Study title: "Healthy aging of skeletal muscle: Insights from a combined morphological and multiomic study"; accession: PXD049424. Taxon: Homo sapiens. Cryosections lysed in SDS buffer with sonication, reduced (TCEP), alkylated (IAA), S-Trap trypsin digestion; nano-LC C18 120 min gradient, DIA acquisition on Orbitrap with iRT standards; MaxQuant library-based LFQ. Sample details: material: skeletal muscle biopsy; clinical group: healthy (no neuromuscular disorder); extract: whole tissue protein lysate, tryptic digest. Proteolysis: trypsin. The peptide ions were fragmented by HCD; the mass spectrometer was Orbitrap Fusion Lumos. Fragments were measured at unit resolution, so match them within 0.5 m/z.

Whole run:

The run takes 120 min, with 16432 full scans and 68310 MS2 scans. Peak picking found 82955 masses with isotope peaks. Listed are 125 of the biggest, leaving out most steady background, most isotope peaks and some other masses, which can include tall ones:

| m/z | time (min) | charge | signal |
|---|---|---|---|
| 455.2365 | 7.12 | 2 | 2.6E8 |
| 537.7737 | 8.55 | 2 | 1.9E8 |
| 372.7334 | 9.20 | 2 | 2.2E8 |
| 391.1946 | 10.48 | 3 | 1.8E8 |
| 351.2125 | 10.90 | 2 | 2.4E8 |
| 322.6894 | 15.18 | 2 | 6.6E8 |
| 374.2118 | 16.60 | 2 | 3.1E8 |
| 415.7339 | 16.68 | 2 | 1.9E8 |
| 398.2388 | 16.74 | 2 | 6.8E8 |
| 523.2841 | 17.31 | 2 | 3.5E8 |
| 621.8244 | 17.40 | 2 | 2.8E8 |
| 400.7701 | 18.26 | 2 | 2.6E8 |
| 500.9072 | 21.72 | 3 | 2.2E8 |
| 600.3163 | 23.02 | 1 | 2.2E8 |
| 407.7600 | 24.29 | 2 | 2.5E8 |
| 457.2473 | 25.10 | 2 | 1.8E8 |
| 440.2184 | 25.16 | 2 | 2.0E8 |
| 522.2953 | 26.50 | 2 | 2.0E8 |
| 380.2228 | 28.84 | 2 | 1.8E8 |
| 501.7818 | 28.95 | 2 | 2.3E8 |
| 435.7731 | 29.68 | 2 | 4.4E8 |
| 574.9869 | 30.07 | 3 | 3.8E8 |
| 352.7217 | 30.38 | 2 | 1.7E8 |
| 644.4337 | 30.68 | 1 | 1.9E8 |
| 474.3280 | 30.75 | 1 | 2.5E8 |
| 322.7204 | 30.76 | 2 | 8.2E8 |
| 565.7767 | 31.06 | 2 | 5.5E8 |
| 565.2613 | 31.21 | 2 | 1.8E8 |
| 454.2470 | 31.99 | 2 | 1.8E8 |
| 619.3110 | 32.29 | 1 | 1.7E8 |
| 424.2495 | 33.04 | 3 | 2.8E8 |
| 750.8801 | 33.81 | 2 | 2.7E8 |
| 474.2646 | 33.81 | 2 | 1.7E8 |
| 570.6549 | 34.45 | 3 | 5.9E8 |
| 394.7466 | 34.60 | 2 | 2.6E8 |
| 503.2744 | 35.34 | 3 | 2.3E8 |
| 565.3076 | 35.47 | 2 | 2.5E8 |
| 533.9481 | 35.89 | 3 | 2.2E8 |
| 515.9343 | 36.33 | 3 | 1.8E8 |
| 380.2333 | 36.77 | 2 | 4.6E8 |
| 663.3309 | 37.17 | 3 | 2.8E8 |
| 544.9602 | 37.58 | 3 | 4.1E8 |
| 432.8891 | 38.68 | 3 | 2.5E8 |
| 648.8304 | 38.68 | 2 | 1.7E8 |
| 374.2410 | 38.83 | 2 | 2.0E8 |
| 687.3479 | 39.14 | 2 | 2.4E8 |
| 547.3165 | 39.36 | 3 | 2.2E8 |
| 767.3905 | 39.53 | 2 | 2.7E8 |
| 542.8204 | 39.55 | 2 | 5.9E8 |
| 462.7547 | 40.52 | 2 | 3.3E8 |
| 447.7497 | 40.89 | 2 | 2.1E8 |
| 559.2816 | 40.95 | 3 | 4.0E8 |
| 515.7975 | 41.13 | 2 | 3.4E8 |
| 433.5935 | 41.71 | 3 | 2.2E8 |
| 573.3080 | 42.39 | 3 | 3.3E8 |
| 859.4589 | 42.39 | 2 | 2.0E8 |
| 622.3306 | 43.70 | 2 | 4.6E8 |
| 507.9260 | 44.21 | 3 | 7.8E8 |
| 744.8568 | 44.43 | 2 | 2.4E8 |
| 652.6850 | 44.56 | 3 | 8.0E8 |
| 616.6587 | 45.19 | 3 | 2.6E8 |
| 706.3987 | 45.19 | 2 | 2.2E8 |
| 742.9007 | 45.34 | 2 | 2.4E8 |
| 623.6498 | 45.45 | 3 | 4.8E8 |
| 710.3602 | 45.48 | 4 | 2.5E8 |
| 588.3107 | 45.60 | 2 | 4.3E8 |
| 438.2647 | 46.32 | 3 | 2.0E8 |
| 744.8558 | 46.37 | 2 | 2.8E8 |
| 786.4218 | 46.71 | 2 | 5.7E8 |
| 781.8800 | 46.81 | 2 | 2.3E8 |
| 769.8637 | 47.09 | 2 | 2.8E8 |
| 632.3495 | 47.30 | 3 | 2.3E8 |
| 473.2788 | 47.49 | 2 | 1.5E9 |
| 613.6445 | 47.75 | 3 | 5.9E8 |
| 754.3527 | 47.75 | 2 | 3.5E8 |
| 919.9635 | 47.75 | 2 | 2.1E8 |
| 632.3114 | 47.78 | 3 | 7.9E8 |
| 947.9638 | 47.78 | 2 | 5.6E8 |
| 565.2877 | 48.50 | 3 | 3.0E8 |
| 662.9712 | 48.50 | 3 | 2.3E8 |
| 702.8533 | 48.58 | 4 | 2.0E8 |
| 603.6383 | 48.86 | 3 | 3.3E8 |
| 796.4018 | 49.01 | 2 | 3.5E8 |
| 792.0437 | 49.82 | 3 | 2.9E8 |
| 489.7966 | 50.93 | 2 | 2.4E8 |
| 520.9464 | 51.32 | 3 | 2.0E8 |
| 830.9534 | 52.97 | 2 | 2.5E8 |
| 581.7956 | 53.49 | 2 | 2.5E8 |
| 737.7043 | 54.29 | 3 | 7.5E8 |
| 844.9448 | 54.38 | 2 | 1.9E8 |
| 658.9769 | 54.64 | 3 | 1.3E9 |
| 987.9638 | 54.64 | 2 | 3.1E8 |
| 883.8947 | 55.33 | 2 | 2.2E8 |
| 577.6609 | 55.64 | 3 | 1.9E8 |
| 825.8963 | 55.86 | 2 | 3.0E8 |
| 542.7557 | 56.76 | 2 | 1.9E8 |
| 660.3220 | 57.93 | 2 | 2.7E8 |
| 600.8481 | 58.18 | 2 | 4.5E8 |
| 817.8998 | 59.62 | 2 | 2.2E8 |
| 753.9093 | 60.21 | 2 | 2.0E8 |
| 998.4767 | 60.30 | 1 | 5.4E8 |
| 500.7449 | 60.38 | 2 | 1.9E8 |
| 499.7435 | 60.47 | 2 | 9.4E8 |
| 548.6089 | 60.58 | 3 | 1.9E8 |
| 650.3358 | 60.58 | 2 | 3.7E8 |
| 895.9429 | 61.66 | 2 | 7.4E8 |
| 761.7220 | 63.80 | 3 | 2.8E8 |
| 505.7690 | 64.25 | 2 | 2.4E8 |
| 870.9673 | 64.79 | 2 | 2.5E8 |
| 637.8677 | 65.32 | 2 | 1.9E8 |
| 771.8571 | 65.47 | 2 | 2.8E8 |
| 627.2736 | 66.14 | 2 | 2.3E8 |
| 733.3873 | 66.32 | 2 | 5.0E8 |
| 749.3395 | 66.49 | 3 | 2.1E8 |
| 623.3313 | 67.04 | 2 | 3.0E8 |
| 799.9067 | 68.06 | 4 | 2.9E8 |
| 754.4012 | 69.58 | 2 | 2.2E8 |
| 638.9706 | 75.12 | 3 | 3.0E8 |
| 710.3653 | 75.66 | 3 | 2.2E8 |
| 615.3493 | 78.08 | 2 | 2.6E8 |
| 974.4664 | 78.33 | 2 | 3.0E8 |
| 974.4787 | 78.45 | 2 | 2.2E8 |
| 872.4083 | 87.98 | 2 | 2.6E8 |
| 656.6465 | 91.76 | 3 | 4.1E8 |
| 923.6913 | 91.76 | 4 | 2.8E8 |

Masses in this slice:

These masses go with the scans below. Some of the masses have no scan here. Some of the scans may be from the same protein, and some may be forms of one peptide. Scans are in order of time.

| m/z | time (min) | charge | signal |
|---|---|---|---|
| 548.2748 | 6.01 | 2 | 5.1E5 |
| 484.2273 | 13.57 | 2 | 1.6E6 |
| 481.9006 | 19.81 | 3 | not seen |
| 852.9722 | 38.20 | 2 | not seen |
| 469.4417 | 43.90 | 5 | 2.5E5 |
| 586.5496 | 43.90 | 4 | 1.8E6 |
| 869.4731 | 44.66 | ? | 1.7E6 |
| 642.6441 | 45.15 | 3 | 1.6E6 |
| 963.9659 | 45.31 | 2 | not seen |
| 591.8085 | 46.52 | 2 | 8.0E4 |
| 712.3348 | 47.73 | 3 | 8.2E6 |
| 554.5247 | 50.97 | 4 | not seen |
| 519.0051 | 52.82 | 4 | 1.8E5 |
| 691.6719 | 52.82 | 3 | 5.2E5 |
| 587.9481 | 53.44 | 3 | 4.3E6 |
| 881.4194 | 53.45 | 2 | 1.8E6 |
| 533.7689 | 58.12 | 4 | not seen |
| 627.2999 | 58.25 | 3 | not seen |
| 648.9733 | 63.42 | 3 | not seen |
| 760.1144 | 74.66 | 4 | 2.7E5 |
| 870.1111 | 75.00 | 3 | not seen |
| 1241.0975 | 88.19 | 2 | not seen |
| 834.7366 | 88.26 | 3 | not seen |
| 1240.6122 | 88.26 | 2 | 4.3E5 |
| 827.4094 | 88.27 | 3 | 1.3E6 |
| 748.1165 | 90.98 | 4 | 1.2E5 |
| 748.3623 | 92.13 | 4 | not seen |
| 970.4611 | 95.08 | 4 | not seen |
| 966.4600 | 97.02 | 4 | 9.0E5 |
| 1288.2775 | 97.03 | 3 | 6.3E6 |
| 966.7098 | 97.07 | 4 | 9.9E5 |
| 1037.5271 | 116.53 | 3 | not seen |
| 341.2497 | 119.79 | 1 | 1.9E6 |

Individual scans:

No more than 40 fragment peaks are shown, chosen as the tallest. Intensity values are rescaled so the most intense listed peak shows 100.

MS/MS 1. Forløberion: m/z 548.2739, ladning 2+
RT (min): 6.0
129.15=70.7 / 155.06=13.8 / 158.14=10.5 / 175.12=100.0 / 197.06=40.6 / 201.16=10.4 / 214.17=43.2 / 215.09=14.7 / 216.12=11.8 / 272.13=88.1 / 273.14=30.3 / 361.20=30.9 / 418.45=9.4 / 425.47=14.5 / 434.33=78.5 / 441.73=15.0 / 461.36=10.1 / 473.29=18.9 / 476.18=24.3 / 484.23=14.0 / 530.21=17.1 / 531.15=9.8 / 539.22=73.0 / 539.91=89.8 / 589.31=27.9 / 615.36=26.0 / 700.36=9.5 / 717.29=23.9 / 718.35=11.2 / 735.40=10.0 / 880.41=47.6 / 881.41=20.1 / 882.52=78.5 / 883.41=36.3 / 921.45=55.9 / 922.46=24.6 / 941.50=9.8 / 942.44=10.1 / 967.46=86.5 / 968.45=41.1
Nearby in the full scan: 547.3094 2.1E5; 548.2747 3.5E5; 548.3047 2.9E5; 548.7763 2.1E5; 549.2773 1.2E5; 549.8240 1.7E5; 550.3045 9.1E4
What each peak is: 158.14 -> y1-NH3 | 175.12 -> y1 | 216.12 -> b2 | 272.13 -> y2-H2O | 361.20 -> y3 | 461.36 -> b8++ | 476.18 -> y4 | 484.23 -> y8++ | 539.22 -> prec-H2O++ | 589.31 -> y5 | 700.36 -> y6-NH3 | 717.29 -> y6 | 735.40 -> b6 | 880.41 -> y7 | 881.41 -> y7 13C | 921.45 -> b8 | 922.46 -> b8 13C | 967.46 -> y8 | 968.45 -> y8 13C
Sequence: KSYQIDADR - high, 99%

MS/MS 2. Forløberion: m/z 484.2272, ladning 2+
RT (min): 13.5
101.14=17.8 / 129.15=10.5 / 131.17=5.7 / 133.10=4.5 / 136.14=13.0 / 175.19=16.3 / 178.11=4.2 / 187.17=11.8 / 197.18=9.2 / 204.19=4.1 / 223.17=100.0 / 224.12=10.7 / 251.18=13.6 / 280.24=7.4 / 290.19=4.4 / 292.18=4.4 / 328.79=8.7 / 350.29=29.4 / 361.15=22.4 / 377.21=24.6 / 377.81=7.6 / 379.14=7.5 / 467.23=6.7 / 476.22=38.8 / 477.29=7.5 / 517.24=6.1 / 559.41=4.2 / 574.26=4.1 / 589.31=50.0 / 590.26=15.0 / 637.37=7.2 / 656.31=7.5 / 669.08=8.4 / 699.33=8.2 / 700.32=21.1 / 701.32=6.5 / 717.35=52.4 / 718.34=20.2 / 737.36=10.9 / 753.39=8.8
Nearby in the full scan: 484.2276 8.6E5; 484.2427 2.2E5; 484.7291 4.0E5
Against scan 1, this peptide measures about 128.09 Da lighter. Shared peaks include scan 1's y1, y4, y5 and y6.
What each peak is: 136.14 -> immonium Y | 175.19 -> y1 | 223.17 -> a2 | 251.18 -> b2 | 290.19 -> y2 | 350.29 -> y6-H2O++ | 361.15 -> y3 or b3-H2O | 379.14 -> b3 | 476.22 -> y4 | 477.29 -> y4 13C | 589.31 -> y5 | 699.33 -> y6-H2O | 700.32 -> y6-NH3 | 701.32 -> y6-NH3 13C | 717.35 -> y6 | 718.34 -> y6 13C
Sequence: SYQIDADR - high, 99%

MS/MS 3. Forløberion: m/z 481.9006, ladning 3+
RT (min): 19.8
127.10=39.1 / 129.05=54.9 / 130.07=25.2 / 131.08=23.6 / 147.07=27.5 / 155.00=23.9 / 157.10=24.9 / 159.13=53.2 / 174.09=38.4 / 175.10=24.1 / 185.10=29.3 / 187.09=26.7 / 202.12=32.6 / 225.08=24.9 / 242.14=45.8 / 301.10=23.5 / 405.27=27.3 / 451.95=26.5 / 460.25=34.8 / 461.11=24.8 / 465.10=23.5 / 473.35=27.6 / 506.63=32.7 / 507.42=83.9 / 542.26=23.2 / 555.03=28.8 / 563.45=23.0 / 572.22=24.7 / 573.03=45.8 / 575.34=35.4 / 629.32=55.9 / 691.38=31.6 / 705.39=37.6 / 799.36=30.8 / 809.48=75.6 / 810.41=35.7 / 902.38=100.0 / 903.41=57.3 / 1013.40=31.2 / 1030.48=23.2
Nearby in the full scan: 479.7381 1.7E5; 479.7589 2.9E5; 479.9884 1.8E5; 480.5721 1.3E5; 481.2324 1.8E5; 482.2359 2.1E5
What each peak is: 129.05 -> y1-H2O | 147.07 -> y1 | 174.09 -> a2 | 185.10 -> b2-NH3 | 202.12 -> b2 | 301.10 -> b3 | 405.27 -> y3 | 451.95 -> b9++ or y8++ | 542.26 -> y4 or b5 | 563.45 -> y10-H2O++ | 572.22 -> y10++ | 629.32 -> y5 | 799.36 -> y7 | 902.38 -> y8 or b9 | 1030.48 -> y9
Sequence: NSVLQCGISHEEK - fairly high, 90%

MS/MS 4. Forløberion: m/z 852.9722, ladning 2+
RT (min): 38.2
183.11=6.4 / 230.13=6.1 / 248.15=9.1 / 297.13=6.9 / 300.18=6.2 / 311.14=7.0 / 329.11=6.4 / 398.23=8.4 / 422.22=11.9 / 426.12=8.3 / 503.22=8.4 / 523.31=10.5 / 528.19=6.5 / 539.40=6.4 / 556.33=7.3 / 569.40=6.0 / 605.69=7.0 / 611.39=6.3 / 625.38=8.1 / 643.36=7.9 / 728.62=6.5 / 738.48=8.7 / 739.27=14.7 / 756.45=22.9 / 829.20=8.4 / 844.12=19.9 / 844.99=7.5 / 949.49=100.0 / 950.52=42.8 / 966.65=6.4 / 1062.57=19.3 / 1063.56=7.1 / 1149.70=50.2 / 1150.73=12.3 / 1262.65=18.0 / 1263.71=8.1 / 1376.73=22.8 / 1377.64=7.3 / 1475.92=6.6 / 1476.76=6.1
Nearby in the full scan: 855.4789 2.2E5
What each peak is: 248.15 -> y2 | 311.14 -> b3-H2O | 329.11 -> b3 | 422.22 -> y4 | 426.12 -> b4-NH3 | 523.31 -> y5 | 539.40 -> b5-NH3 | 556.33 -> b5 | 625.38 -> b6-H2O | 643.36 -> b6 | 738.48 -> b7-H2O | 739.27 -> y7 | 756.45 -> b7 | 844.12 -> prec-H2O++ | 949.49 -> y9 | 950.52 -> y9 13C | 966.65 -> b9 | 1062.57 -> y10 | 1063.56 -> y10 13C | 1149.70 -> y11 | 1150.73 -> y11 13C | 1262.65 -> y12 | 1263.71 -> y12 13C | 1376.73 -> y13 | 1377.64 -> y13 13C | 1475.92 -> y14 | 1476.76 -> y14 13C
Sequence: KTVNLSIPLSETSSTK - high, 99%

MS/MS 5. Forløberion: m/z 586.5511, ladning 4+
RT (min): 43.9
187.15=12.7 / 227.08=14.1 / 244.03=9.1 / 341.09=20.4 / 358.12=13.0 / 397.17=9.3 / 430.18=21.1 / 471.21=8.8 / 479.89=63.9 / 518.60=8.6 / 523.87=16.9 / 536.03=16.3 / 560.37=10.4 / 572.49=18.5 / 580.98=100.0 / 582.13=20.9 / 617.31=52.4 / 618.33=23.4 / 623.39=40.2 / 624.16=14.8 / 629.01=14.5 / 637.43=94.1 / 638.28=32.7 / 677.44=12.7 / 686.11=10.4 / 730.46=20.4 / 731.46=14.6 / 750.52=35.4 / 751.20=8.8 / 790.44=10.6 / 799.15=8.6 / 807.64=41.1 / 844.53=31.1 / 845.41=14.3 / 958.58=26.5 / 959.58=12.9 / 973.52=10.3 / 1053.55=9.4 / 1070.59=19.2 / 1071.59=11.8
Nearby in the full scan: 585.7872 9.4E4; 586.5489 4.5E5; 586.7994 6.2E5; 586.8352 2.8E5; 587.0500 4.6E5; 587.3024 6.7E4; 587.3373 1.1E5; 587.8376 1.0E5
What each peak is: 397.17 -> y3 | 430.18 -> b4 | 523.87 -> b9++ | 536.03 -> y9++ | 560.37 -> y4 | 580.98 -> b10++ | 617.31 -> y5 | 618.33 -> y5 13C | 637.43 -> b11++ | 686.11 -> b12++ | 730.46 -> y6 | 750.52 -> b13++ | 807.64 -> b14++ | 844.53 -> y7 | 845.41 -> y7 13C | 973.52 -> y8 | 1053.55 -> y9-NH3 | 1070.59 -> y9 | 1071.59 -> y9 13C
Sequence: KGEDPFRTDNLPENLGYHLK - high, 99%

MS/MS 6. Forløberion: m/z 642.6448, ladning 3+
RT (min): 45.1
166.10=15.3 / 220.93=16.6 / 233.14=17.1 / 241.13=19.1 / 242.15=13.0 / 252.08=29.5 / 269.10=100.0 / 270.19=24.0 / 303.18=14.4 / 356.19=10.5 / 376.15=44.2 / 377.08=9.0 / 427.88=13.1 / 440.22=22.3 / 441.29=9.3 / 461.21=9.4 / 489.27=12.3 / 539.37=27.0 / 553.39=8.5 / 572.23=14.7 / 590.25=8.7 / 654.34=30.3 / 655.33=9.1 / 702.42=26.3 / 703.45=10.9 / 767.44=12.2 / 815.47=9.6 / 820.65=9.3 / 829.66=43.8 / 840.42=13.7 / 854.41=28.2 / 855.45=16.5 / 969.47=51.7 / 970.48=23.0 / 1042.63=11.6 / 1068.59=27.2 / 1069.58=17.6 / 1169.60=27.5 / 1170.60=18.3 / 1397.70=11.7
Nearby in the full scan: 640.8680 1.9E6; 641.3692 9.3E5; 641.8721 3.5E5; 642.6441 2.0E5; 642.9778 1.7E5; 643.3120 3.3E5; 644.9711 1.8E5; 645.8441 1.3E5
What each peak is: 220.93 -> y4++ | 241.13 -> a2 | 269.10 -> b2 | 303.18 -> y3 | 427.88 -> y8++ | 440.22 -> y4 | 539.37 -> y5 | 553.39 -> y15+++ | 654.34 -> y6 | 655.33 -> y6 13C | 767.44 -> y7 | 820.65 -> y15-H2O++ | 829.66 -> y15++ | 840.42 -> b7-H2O | 854.41 -> y8 | 855.45 -> y8 13C | 969.47 -> y9 | 970.48 -> y9 13C | 1068.59 -> y10 | 1069.58 -> y10 13C | 1169.60 -> y11 | 1170.60 -> y11 13C | 1397.70 -> y13
Sequence: MHPYDLTVDSLDVHAGR - high, 99%

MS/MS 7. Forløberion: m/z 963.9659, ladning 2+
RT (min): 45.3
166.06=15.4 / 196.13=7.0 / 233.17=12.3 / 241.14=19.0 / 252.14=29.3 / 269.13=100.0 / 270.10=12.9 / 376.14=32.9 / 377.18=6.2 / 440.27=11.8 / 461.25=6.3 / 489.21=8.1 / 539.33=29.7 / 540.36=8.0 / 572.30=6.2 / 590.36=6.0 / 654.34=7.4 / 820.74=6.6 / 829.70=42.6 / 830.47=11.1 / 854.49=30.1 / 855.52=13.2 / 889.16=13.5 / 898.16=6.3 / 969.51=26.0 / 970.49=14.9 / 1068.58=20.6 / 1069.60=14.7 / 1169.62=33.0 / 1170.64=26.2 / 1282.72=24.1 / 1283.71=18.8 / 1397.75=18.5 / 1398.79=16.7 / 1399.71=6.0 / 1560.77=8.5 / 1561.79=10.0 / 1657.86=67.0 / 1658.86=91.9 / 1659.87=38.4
What each peak is: 241.14 -> a2 | 252.14 -> b2-NH3 | 269.13 -> b2 | 440.27 -> y4 | 539.33 -> y5 | 540.36 -> y5 13C | 654.34 -> y6 | 829.70 -> y15++ | 854.49 -> y8 | 855.52 -> y8 13C | 889.16 -> y16-H2O++ | 898.16 -> y16++ | 969.51 -> y9 | 970.49 -> y9 13C | 1068.58 -> y10 | 1069.60 -> y10 13C | 1169.62 -> y11 | 1170.64 -> y11 13C | 1282.72 -> y12 | 1283.71 -> y12 13C | 1397.75 -> y13 | 1398.79 -> y13 13C | 1560.77 -> y14 | 1561.79 -> y14 13C | 1657.86 -> y15
Sequence: MHPYDLTVDSLDVHAGR selected as M+1 - high, 99%

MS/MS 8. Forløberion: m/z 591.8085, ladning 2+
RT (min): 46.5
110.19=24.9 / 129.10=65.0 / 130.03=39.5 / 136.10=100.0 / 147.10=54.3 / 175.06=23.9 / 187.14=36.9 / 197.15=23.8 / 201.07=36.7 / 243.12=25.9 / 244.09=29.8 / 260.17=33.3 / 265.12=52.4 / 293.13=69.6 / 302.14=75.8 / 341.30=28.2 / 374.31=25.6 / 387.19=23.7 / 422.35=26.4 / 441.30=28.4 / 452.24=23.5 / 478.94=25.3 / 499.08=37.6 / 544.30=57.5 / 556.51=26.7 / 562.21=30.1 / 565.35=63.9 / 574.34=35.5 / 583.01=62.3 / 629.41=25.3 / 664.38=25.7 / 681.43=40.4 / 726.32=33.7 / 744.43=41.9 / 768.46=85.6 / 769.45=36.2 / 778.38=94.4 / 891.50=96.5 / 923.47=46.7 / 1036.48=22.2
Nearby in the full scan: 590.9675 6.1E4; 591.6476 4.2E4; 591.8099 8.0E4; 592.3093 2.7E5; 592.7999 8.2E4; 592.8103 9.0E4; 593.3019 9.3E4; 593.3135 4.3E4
What each peak is: 110.19 -> immonium H | 129.10 -> y1-H2O | 147.10 -> y1 | 187.14 -> b2 | 243.12 -> y2-NH3 | 260.17 -> y2 | 302.14 -> b3 | 341.30 -> y6++ | 374.31 -> y3 | 387.19 -> a4 | 441.30 -> y8++ | 499.08 -> y9++ | 544.30 -> y5 | 556.51 -> y10++ | 583.01 -> prec-H2O++ | 664.38 -> y6-NH3 | 681.43 -> y6 | 768.46 -> y7 | 769.45 -> y7 13C | 923.47 -> b9 | 1036.48 -> b10
Sequence: ADDISHGLNLK - high, 99%

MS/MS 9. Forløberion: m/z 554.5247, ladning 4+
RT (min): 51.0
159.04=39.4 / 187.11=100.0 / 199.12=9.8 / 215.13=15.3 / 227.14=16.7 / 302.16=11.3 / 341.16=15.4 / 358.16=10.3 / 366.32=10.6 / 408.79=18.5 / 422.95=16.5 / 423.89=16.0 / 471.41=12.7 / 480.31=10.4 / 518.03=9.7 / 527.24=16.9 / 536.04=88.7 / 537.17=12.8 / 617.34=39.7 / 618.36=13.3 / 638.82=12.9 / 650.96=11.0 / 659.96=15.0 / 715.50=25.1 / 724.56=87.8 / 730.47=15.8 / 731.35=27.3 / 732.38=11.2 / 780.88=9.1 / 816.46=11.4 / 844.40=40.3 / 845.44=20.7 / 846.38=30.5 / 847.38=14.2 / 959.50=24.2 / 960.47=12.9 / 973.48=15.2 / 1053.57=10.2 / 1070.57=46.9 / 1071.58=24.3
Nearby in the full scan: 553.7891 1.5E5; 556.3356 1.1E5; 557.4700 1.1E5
Relative to scan 5, this peptide measures about 128.11 Da lighter. Recurring here: that scan's y5, y6, y7, y8, y9 and y9++. Moved by the same mass: that scan's b4 to 302.16 (b3 here).
What each peak is: 159.04 -> a2 | 187.11 -> b2 | 199.12 -> y3++ | 302.16 -> b3 | 422.95 -> y7++ | 536.04 -> y9++ | 617.34 -> y5 | 618.36 -> y5 13C | 638.82 -> y16+++ | 730.47 -> y6 | 844.40 -> y7 | 845.44 -> y7 13C | 973.48 -> y8 | 1053.57 -> y9-NH3 | 1070.57 -> y9 | 1071.58 -> y9 13C
Sequence: GEDPFRTDNLPENLGYHLK - high, 99%

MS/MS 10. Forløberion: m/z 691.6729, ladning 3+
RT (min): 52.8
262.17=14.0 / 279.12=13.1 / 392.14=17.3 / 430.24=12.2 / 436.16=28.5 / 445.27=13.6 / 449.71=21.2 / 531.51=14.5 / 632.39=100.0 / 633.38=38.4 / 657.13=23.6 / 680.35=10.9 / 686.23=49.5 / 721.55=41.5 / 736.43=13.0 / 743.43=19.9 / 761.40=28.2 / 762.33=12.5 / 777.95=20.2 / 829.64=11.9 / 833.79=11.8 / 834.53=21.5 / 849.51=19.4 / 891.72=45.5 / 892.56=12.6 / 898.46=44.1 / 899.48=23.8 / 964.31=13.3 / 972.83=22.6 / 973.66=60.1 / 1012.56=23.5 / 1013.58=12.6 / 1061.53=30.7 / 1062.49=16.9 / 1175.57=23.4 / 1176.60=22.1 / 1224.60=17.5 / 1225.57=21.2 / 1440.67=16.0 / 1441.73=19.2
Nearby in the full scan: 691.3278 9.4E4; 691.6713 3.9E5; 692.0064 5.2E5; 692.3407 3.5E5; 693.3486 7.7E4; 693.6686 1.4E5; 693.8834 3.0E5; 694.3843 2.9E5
What each peak is: 262.17 -> y2 | 436.16 -> y4 | 449.71 -> y8++ | 531.51 -> y9++ | 632.39 -> y6 | 657.13 -> b10++ | 721.55 -> b11++ | 736.43 -> b6 | 743.43 -> y7-H2O | 761.40 -> y7 | 762.33 -> y7 13C | 833.79 -> y14++ | 849.51 -> b7 | 891.72 -> y15++ | 898.46 -> y8 | 899.48 -> y8 13C | 964.31 -> b16++ or y16-H2O++ | 972.83 -> y16++ | 1012.56 -> b8 | 1013.58 -> b8 13C | 1061.53 -> y9 | 1062.49 -> y9 13C | 1175.57 -> b9 | 1224.60 -> y10 | 1440.67 -> y12 | 1441.73 -> b11
Sequence: KYDLLCLYYHEPVSSDK - fairly high, 90%

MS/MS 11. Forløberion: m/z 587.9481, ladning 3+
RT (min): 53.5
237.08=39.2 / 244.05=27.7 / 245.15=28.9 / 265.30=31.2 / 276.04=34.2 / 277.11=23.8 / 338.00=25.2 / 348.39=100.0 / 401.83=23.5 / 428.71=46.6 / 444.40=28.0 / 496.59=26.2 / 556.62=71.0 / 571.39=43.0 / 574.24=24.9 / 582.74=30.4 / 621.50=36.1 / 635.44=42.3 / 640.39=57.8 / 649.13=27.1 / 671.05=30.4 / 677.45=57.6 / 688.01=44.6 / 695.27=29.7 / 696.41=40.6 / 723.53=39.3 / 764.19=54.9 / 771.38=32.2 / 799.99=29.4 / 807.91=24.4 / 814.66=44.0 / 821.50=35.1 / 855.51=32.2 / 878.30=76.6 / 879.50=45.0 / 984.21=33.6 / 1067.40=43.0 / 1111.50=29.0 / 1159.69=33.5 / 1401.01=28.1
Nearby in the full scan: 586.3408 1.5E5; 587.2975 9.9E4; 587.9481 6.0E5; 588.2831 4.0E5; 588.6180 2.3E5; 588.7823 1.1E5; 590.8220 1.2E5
What each peak is: 276.04 -> b2 | 496.59 -> y8++ or y12+++ | 635.44 -> y5 | 640.39 -> b5 | 764.19 -> y6 | 771.38 -> b6 | 807.91 -> y13++ | 878.30 -> y7 | 879.50 -> y7 13C
Sequence: FQVHQMLNEMDELK - high, 99%

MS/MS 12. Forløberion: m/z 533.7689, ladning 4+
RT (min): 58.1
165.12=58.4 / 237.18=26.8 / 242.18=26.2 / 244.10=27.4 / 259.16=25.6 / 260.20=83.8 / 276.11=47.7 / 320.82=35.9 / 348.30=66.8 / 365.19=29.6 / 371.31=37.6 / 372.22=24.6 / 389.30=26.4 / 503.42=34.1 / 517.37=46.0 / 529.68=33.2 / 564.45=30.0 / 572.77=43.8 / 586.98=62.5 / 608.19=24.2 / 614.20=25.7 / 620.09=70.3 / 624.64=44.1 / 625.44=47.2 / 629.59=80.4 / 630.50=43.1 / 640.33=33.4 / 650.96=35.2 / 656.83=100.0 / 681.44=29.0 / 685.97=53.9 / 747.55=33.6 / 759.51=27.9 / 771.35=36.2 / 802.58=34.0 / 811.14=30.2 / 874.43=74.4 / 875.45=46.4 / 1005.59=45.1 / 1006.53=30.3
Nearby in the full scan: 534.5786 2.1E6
Compared with scan 11, this peptide measures about 370.22 Da heavier. Shared peaks include that scan's b2, b5 and b6. Moved by the same mass: that scan's y5 to 1005.59 (y8 here).
What each peak is: 242.18 -> y2-H2O | 259.16 -> b2-NH3 or y4++ | 260.20 -> y2 | 276.11 -> b2 | 320.82 -> b5++ | 389.30 -> y3 | 503.42 -> y8++ | 517.37 -> y4 | 564.45 -> b9++ | 586.98 -> y14+++ | 640.33 -> b5 | 681.44 -> y11++ | 759.51 -> y6 | 771.35 -> b6 | 811.14 -> y13++ | 874.43 -> y7 | 875.45 -> y7 13C | 1005.59 -> y8 | 1006.53 -> y8 13C
Sequence: FQVHQMLNEMDELKELK - high, 99%

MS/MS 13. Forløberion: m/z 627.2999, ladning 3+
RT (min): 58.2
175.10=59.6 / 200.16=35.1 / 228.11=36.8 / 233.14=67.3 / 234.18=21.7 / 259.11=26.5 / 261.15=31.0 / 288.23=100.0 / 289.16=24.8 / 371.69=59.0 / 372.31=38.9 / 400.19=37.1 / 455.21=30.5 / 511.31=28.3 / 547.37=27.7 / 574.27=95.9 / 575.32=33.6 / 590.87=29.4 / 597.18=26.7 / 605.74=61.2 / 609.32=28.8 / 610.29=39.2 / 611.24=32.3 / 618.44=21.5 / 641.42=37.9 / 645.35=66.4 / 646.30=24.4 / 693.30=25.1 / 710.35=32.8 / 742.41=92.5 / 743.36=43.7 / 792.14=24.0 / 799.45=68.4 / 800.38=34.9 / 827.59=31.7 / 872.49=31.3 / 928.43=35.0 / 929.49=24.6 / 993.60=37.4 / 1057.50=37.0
What each peak is: 175.10 -> y1 | 233.14 -> a2 | 259.11 -> y4++ | 261.15 -> b2 | 288.23 -> y2 | 371.69 -> y7++ | 400.19 -> y8++ | 547.37 -> b5 | 574.27 -> y5 | 575.32 -> y5 13C | 609.32 -> b11-H2O++ | 618.44 -> b11++ | 645.35 -> y6 | 646.30 -> y6 13C | 693.30 -> b6-NH3 | 710.35 -> b6 | 742.41 -> y7 | 743.36 -> y7 13C | 799.45 -> y8 | 800.38 -> y8 13C | 928.43 -> y9 | 929.49 -> y9 13C | 1057.50 -> y10
Sequence: FLGDNYLEEGPAGNDIR - high, 99%

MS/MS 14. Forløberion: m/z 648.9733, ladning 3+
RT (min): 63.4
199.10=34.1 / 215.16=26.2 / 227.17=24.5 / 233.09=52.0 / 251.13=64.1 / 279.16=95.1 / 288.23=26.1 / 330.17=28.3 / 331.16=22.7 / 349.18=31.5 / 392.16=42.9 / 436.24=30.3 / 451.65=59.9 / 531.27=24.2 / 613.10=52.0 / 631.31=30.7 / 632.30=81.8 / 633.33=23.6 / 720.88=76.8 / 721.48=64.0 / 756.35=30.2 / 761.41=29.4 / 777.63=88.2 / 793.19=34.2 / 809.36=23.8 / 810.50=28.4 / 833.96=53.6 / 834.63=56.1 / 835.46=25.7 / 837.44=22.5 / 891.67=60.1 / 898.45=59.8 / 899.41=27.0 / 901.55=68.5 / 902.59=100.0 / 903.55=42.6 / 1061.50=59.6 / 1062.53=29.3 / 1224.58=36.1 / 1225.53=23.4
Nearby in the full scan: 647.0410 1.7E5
Against scan 10, the neutral mass is about 128.10 Da lighter. Shared peaks include scan 10's y6, y7, y8, y9, y9++, y10, y14++ and y15++.
What each peak is: 251.13 -> a2 | 279.16 -> b2 | 349.18 -> y3 | 392.16 -> b3 | 436.24 -> y4 | 531.27 -> y9++ | 613.10 -> y10++ | 632.30 -> y6 | 633.33 -> y6 13C | 720.88 -> y12++ | 761.41 -> y7 | 777.63 -> y13++ | 833.96 -> y14++ | 891.67 -> y15++ | 898.45 -> y8 | 899.41 -> y8 13C | 1061.50 -> y9 | 1062.53 -> y9 13C | 1224.58 -> y10 | 1225.53 -> y10 13C
Sequence: YDLLCLYYHEPVSSDK - fairly high, 90%

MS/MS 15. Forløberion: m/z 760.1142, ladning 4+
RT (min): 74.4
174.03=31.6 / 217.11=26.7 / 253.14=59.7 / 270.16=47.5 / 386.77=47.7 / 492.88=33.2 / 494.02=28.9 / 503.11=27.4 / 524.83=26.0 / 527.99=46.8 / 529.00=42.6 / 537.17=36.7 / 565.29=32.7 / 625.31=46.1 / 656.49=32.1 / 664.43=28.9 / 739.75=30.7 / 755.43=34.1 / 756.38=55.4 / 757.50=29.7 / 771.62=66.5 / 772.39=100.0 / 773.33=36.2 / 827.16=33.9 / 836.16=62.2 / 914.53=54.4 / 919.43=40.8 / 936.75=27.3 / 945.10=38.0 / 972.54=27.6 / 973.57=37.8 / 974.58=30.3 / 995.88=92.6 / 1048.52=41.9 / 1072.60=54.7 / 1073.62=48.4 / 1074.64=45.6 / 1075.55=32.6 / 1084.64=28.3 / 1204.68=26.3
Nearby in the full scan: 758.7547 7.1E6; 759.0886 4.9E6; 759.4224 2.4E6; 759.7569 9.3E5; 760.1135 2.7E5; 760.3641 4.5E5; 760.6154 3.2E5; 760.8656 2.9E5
What each peak is: 253.14 -> b2-NH3 | 270.16 -> b2 | 386.77 -> b6++ | 524.83 -> b8++ | 565.29 -> y5 | 625.31 -> b5 | 656.49 -> y12++ | 664.43 -> y6 | 771.62 -> y14++ | 772.39 -> b6 | 773.33 -> b6 13C | 836.16 -> y15++ | 914.53 -> y8 | 919.43 -> b7 | 945.10 -> y16++ | 995.88 -> y17++ | 1048.52 -> b8 | 1084.64 -> y10
Sequence: LRPEEM(ox)FETW(diox)EDDLNGIHIVAFAEK - medium, 80%; or LRP(ox)EEMFETW(diox)EDDLNGIHIVAFAEK - very low, 5%
The doubt is over which residue is modified.

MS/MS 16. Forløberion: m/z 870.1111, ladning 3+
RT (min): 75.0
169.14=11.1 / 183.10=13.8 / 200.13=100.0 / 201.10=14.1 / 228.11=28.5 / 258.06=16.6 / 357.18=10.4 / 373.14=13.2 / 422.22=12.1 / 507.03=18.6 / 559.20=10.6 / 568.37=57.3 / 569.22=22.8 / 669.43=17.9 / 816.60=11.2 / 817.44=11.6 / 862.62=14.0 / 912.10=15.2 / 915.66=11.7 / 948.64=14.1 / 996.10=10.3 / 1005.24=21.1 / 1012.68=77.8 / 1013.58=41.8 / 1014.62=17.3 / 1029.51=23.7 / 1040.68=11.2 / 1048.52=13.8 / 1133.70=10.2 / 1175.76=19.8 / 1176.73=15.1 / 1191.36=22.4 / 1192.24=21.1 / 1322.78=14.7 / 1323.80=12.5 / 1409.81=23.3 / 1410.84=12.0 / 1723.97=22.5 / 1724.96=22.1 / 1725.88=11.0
What each peak is: 200.13 -> a2 | 228.11 -> b2 | 357.18 -> y3-NH3 | 507.03 -> y9++ | 568.37 -> y5 | 569.22 -> y5 13C | 669.43 -> y6 | 816.60 -> y7 | 862.62 -> y15++ | 912.10 -> y16++ | 915.66 -> y8 | 996.10 -> y17-H2O++ | 1005.24 -> y17++ | 1012.68 -> y9 | 1013.58 -> y9 13C | 1040.68 -> y18++ | 1133.70 -> y20++ | 1175.76 -> y10 | 1176.73 -> y10 13C | 1191.36 -> y21++ | 1322.78 -> y11 | 1323.80 -> y11 13C | 1409.81 -> y12 | 1410.84 -> y12 13C | 1723.97 -> y15 | 1724.96 -> y15 13C
Sequence: NIDGEAWVANESFYPVFTPPVKK - high, 99%

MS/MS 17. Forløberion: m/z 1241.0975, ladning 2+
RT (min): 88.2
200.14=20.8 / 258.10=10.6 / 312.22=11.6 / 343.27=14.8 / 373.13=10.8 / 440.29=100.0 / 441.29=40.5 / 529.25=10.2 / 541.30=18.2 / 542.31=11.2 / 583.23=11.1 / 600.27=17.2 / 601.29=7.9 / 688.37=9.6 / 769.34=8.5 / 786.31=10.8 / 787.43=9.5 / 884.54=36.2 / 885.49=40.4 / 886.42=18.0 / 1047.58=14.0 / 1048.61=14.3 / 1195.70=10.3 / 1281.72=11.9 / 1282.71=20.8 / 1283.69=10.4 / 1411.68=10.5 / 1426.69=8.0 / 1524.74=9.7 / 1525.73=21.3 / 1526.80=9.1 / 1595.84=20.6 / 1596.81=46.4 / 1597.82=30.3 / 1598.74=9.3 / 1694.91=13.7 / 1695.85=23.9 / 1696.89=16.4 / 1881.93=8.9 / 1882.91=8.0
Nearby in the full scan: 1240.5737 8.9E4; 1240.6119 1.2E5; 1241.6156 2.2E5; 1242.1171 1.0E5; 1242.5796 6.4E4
What each peak is: -
Sequence: no reliable match

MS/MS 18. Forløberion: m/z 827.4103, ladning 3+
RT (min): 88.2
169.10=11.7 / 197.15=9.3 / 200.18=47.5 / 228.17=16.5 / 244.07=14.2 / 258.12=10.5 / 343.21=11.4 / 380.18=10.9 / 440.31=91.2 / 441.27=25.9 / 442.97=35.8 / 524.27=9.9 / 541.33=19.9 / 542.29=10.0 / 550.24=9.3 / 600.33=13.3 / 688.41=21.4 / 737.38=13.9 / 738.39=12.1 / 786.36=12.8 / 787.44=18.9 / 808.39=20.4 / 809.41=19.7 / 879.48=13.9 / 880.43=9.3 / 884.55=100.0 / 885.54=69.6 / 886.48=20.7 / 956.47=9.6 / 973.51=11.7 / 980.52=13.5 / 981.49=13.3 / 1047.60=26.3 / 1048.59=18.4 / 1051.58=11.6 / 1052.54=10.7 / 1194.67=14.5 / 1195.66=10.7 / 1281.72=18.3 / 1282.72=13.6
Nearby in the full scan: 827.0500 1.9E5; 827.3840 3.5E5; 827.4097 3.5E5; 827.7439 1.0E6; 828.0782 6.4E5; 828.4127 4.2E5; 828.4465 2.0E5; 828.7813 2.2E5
Against scan 16, the neutral mass is about 128.10 Da lighter. The peaks in common include scan 16's b2. Moved by the same mass: that scan's y5 to 440.31 (y4 here), y6 to 541.33 (y5 here), y7 to 688.41 (y6 here), y8 to 787.44 (y7 here), y9 to 884.55 (y8 here).
What each peak is: 200.18 -> a2 | 228.17 -> b2 | 343.21 -> y3 or b3 | 440.31 -> y4 | 441.27 -> y4 13C | 442.97 -> y8++ | 524.27 -> y9++ or y5-NH3 | 541.33 -> y5 | 600.33 -> b6 | 688.41 -> y6 | 786.36 -> b7 | 787.44 -> y7 | 884.55 -> y8 | 885.54 -> y8 13C | 956.47 -> b9 | 1047.60 -> y9 | 1048.59 -> y9 13C | 1194.67 -> y10 | 1195.66 -> y10 13C | 1281.72 -> y11 | 1282.72 -> y11 13C
Sequence: NIDGEAWVANESFYPVFTPPVK - high, 99%

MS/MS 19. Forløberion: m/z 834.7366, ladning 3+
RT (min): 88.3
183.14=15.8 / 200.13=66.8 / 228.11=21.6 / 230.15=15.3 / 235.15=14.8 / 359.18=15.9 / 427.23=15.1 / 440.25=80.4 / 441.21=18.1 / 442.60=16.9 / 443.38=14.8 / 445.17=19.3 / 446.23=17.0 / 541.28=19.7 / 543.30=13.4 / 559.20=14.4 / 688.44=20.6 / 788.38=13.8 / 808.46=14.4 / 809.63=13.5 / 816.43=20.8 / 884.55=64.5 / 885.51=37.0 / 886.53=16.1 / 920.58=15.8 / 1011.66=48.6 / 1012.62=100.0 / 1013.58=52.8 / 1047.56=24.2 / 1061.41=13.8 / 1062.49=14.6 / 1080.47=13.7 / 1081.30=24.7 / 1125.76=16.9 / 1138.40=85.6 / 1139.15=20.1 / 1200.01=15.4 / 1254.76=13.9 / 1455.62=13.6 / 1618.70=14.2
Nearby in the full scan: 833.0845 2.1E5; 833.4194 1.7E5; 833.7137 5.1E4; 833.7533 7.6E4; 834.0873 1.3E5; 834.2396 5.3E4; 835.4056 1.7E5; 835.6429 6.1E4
What each peak is: 200.13 -> a2 | 228.11 -> b2 | 440.25 -> y4 | 441.21 -> y4 13C | 541.28 -> y5 | 688.44 -> y6 | 884.55 -> y8 | 885.51 -> y8 13C | 1047.56 -> y9 | 1080.47 -> y19++ or b19++ | 1138.40 -> y20++ | 1455.62 -> b13 | 1618.70 -> b14
Sequence: NIDGEAWVANESFYPVFTPPVK plus a sodium ion in place of a proton (+21.982 Da), site not determined - low, 40%

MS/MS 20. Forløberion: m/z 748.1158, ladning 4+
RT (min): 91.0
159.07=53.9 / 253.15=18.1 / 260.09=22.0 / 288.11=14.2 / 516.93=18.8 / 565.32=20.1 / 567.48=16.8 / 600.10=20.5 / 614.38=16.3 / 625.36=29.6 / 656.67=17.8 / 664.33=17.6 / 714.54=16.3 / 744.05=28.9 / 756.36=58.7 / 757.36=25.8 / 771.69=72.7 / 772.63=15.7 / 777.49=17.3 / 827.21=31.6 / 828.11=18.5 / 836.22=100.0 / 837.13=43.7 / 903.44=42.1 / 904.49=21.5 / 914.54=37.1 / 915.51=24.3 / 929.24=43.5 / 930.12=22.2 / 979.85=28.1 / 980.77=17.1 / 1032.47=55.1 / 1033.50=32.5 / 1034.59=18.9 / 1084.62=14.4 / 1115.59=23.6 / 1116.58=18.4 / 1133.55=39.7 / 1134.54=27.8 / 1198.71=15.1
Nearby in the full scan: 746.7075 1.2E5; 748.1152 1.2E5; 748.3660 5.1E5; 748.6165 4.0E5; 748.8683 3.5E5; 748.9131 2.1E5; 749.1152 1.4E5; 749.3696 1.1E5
What each peak is: 159.07 -> immonium W | 253.15 -> b2-NH3 | 516.93 -> b8++ | 565.32 -> y5 | 567.48 -> b9++ | 600.10 -> y11++ | 625.36 -> b5 | 656.67 -> y12++ | 664.33 -> y6 | 756.36 -> b6 | 757.36 -> b6 13C | 771.69 -> y14++ | 777.49 -> y7 | 836.22 -> y15++ | 903.44 -> b7 | 904.49 -> b7 13C | 914.54 -> y8 | 915.51 -> y8 13C | 929.24 -> y16++ | 979.85 -> y17++ | 1032.47 -> b8 | 1033.50 -> b8 13C | 1084.62 -> y10 | 1115.59 -> b9-H2O | 1116.58 -> b9-H2O 13C | 1133.55 -> b9 | 1134.54 -> b9 13C | 1198.71 -> y11
Sequence: LRPEEMFETWEDDLNGIHIVAFAEK - high, 99%

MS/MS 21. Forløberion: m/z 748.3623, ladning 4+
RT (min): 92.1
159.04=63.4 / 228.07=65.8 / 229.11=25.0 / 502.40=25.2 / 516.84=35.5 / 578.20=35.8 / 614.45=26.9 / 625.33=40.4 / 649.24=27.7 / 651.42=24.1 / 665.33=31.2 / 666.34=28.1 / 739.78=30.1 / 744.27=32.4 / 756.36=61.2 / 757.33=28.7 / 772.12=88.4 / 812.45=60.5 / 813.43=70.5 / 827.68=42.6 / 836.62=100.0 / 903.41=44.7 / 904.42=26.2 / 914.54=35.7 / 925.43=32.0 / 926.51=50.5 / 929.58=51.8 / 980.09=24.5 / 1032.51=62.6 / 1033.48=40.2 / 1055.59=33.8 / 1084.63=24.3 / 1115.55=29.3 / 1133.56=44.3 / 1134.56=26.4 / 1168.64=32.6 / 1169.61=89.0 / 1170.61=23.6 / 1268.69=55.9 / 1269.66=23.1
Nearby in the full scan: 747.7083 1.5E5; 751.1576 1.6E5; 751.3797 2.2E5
Against scan 20, the neutral mass is about 0.99 Da heavier. Recurring here: that scan's b8++, b9, y8, y10, y14++, y15++, y16++ and y17++.
What each peak is: 159.04 -> immonium W | 516.84 -> b8++ | 625.33 -> b5 | 651.42 -> b10-H2O++ | 744.27 -> prec-H2O++++ | 756.36 -> b6 | 757.33 -> b6 13C | 772.12 -> y14++ | 836.62 -> y15++ | 903.41 -> b7 | 904.42 -> b7 13C | 914.54 -> y8 | 929.58 -> y16++ | 980.09 -> y17++ | 1032.51 -> b8 | 1033.48 -> b8 13C | 1084.63 -> y10 | 1115.55 -> b9-H2O | 1133.56 -> b9 | 1134.56 -> b9 13C
Sequence: LRPEEMFETWEDDLN(deam)GIHIVAFAEK - medium, 80%

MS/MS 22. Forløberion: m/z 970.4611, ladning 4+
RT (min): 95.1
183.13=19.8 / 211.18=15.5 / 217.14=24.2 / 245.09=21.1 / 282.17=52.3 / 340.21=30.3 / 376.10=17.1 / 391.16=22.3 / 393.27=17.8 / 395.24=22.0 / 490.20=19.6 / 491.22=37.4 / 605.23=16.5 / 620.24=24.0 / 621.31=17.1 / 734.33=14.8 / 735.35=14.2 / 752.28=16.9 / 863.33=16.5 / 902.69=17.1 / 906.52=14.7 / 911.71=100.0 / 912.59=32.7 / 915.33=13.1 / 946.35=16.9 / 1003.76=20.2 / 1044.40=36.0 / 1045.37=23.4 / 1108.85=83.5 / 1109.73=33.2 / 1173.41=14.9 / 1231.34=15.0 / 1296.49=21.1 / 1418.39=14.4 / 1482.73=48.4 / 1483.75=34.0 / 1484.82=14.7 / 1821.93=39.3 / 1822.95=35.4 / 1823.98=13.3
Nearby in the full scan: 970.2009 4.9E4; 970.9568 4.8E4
What each peak is: 245.09 -> b2-NH3 | 391.16 -> b3 | 393.27 -> y3 | 490.20 -> b4 | 605.23 -> b5 | 621.31 -> y5 | 734.33 -> b6-H2O or y6 | 752.28 -> b6 | 863.33 -> y7 or y14++ | 911.71 -> y15++ | 915.33 -> b7 | 1003.76 -> y17++ | 1044.40 -> b8 | 1045.37 -> b8 13C | 1108.85 -> y19++ | 1173.41 -> y20++ | 1296.49 -> y22++ | 1418.39 -> y24++ | 1482.73 -> y12 | 1483.75 -> y12 13C | 1821.93 -> y15 | 1822.95 -> y15 13C
Sequence: M(ox)NEVDFYEPFMDEPIAIPNKPYTEEELVEFVK - high, 99%

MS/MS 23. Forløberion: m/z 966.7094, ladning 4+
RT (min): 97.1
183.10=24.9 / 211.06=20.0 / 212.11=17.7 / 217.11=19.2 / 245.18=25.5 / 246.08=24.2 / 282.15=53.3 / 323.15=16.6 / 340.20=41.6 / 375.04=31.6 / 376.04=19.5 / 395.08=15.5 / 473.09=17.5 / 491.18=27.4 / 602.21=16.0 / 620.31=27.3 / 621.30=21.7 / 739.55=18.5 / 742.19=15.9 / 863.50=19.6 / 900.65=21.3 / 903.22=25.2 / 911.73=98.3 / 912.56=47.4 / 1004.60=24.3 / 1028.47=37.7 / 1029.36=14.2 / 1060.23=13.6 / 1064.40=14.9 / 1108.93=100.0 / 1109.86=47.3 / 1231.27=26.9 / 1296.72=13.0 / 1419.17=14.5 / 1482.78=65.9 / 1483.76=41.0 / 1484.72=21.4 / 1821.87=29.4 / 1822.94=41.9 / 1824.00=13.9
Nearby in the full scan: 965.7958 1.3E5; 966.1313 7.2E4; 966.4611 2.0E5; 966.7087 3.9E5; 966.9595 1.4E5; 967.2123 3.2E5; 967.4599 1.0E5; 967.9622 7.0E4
What each peak is: 375.04 -> b3 | 742.19 -> y12++ | 863.50 -> y7 | 1028.47 -> b8 | 1029.36 -> b8 13C | 1108.93 -> y19++ | 1231.27 -> y21++ or b21-H2O++ | 1296.72 -> y22++ | 1419.17 -> y24++ | 1482.78 -> y12 | 1483.76 -> y12 13C | 1822.94 -> y15 | 1824.00 -> y15 13C
Sequence: MNEVDFYEPFMDEPIAIPN(deam)KPYTEEELVEFVK - low, 45%; or MNEVDFYEPFMDEPIAIPNKPYTEEELVEFVK selected as M+1 - very low, 25%
Deamidation and a 13C precursor both add about 1 Da.

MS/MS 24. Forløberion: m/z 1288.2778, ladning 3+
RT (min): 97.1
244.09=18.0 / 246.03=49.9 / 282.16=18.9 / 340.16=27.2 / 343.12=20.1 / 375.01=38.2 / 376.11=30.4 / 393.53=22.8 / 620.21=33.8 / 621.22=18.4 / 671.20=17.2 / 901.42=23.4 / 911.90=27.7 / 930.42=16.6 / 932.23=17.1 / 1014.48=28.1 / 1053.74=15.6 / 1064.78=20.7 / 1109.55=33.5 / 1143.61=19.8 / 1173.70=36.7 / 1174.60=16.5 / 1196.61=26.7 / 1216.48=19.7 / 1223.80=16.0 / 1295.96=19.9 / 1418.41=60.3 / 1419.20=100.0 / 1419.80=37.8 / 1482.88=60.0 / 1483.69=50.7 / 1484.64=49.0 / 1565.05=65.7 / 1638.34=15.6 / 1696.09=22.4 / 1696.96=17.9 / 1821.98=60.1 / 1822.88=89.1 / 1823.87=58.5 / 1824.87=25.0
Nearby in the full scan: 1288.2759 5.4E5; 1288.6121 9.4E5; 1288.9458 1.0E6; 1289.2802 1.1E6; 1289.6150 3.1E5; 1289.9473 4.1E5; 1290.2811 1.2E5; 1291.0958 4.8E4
Against scan 22, the neutral mass is about 16.00 Da lighter. Shared peaks include that scan's y3, y15, y15++ and y24++. Shifted by that mass: that scan's b3 to 375.01.
What each peak is: 246.03 -> y2 or b2 | 375.01 -> b3 | 393.53 -> y3 | 911.90 -> y15++ | 1295.96 -> y22++ | 1418.41 -> y24++ | 1482.88 -> y12 or y25++ | 1821.98 -> y15
Sequence: MNEVDFYEPFMDEPIAIPNKPYTEEELVEFVK - fairly high, 90%

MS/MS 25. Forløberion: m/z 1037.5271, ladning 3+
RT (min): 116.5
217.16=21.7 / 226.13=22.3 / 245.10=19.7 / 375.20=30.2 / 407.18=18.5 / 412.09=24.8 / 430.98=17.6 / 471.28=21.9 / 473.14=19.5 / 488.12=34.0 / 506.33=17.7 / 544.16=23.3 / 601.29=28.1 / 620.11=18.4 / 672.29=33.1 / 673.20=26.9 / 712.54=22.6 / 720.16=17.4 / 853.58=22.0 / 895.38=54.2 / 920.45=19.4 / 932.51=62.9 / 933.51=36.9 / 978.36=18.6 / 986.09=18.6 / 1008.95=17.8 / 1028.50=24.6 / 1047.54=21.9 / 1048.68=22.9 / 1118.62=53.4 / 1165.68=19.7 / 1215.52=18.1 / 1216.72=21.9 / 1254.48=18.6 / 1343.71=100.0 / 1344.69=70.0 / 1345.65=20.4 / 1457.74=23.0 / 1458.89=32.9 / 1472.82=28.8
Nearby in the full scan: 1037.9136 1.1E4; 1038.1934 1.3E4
What each peak is: 217.16 -> a2 | 245.10 -> b2 | 407.18 -> y3 | 488.12 -> b4 | 506.33 -> y4 | 601.29 -> b5 | 672.29 -> y12++ | 895.38 -> b7 | 932.51 -> y8 | 933.51 -> y8 13C | 1047.54 -> y9 | 1118.62 -> y10 | 1343.71 -> y12 | 1344.69 -> y12 13C | 1457.74 -> y13
Sequence: MLENIFM(ox)PVFEATINPQADPELSVFLK selected as M+1 - fairly high, 85%

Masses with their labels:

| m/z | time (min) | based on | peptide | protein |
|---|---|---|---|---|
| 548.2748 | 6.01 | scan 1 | KSYQIDADR | AMPD1 |
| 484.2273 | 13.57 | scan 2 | SYQIDADR | AMPD1 |
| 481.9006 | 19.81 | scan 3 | NSVLQCGISHEEK | AMPD1 |
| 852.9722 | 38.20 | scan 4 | KTVNLSIPLSETSSTK | AMPD1 |
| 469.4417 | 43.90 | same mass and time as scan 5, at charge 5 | KGEDPFRTDNLPENLGYHLK | AMPD1 |
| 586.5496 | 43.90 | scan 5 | KGEDPFRTDNLPENLGYHLK | AMPD1 |
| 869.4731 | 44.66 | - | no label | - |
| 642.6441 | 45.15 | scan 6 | MHPYDLTVDSLDVHAGR | AMPD1 |
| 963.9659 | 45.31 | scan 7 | MHPYDLTVDSLDVHAGR selected as M+1 | AMPD1 |
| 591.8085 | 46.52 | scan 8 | ADDISHGLNLK | AMPD1 |
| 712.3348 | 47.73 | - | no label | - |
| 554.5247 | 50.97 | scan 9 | GEDPFRTDNLPENLGYHLK | AMPD1 |
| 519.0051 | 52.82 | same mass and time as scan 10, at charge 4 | KYDLLCLYYHEPVSSDK | CASQ2 |
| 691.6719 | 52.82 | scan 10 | KYDLLCLYYHEPVSSDK | CASQ2 |
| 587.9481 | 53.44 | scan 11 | FQVHQMLNEMDELK | AMPD1 |
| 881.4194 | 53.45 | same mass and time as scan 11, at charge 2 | FQVHQMLNEMDELK | AMPD1 |
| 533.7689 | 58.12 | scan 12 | FQVHQMLNEMDELKELK | AMPD1 |
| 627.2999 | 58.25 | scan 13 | FLGDNYLEEGPAGNDIR | AMPD1 |
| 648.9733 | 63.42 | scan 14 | YDLLCLYYHEPVSSDK | CASQ2 |
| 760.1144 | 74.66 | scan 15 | LRPEEM(ox)FETW(diox)EDDLNGIHIVAFAEK (site uncertain) | CASQ2 |
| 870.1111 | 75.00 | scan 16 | NIDGEAWVANESFYPVFTPPVKK | AMPD1 |
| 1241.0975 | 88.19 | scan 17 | no label | - |
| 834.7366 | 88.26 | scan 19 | NIDGEAWVANESFYPVFTPPVK + a sodium ion in place of a proton (+21.982 Da) (site open) (only a guess) | AMPD1, if the peptide is right |
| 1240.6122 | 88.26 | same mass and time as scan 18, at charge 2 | NIDGEAWVANESFYPVFTPPVK | AMPD1 |
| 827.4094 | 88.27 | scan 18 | NIDGEAWVANESFYPVFTPPVK | AMPD1 |
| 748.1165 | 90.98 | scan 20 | LRPEEMFETWEDDLNGIHIVAFAEK | CASQ2 |
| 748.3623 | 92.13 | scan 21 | LRPEEMFETWEDDLN(deam)GIHIVAFAEK (uncertain) | CASQ2, if the peptide is right |
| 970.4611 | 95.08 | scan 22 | M(ox)NEVDFYEPFMDEPIAIPNKPYTEEELVEFVK | CASQ2 |
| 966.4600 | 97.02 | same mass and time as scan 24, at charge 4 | MNEVDFYEPFMDEPIAIPNKPYTEEELVEFVK | CASQ2 |
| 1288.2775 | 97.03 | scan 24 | MNEVDFYEPFMDEPIAIPNKPYTEEELVEFVK | CASQ2 |
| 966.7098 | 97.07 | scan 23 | MNEVDFYEPFMDEPIAIPN(deam)KPYTEEELVEFVK (only a guess) | CASQ2, if the peptide is right |
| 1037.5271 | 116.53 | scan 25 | MLENIFM(ox)PVFEATINPQADPELSVFLK selected as M+1 | AMPD1 |
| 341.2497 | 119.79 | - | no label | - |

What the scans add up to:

- Scans 1, 2, 3, 4, 5, 6, 7, 8, 9, 11, 12, 13, 16, 18 and 25: 14 peptides of AMP deaminase 1 (AMPD1, P23109). These scans cover residues 80-95, 168-209, 271-287, 321-329, 350-366, 478-504, 589-599, 685-697 and 700-716 of its 747 residues. Scan 19 may belong here too.
- Scans 10, 14, 15, 20, 22 and 24: 4 peptides of Calsequestrin-2 (CASQ2, O14958). These scans cover residues 48-64, 211-242 and 252-276 of its 399 residues. Scans 21 and 23 may belong here too.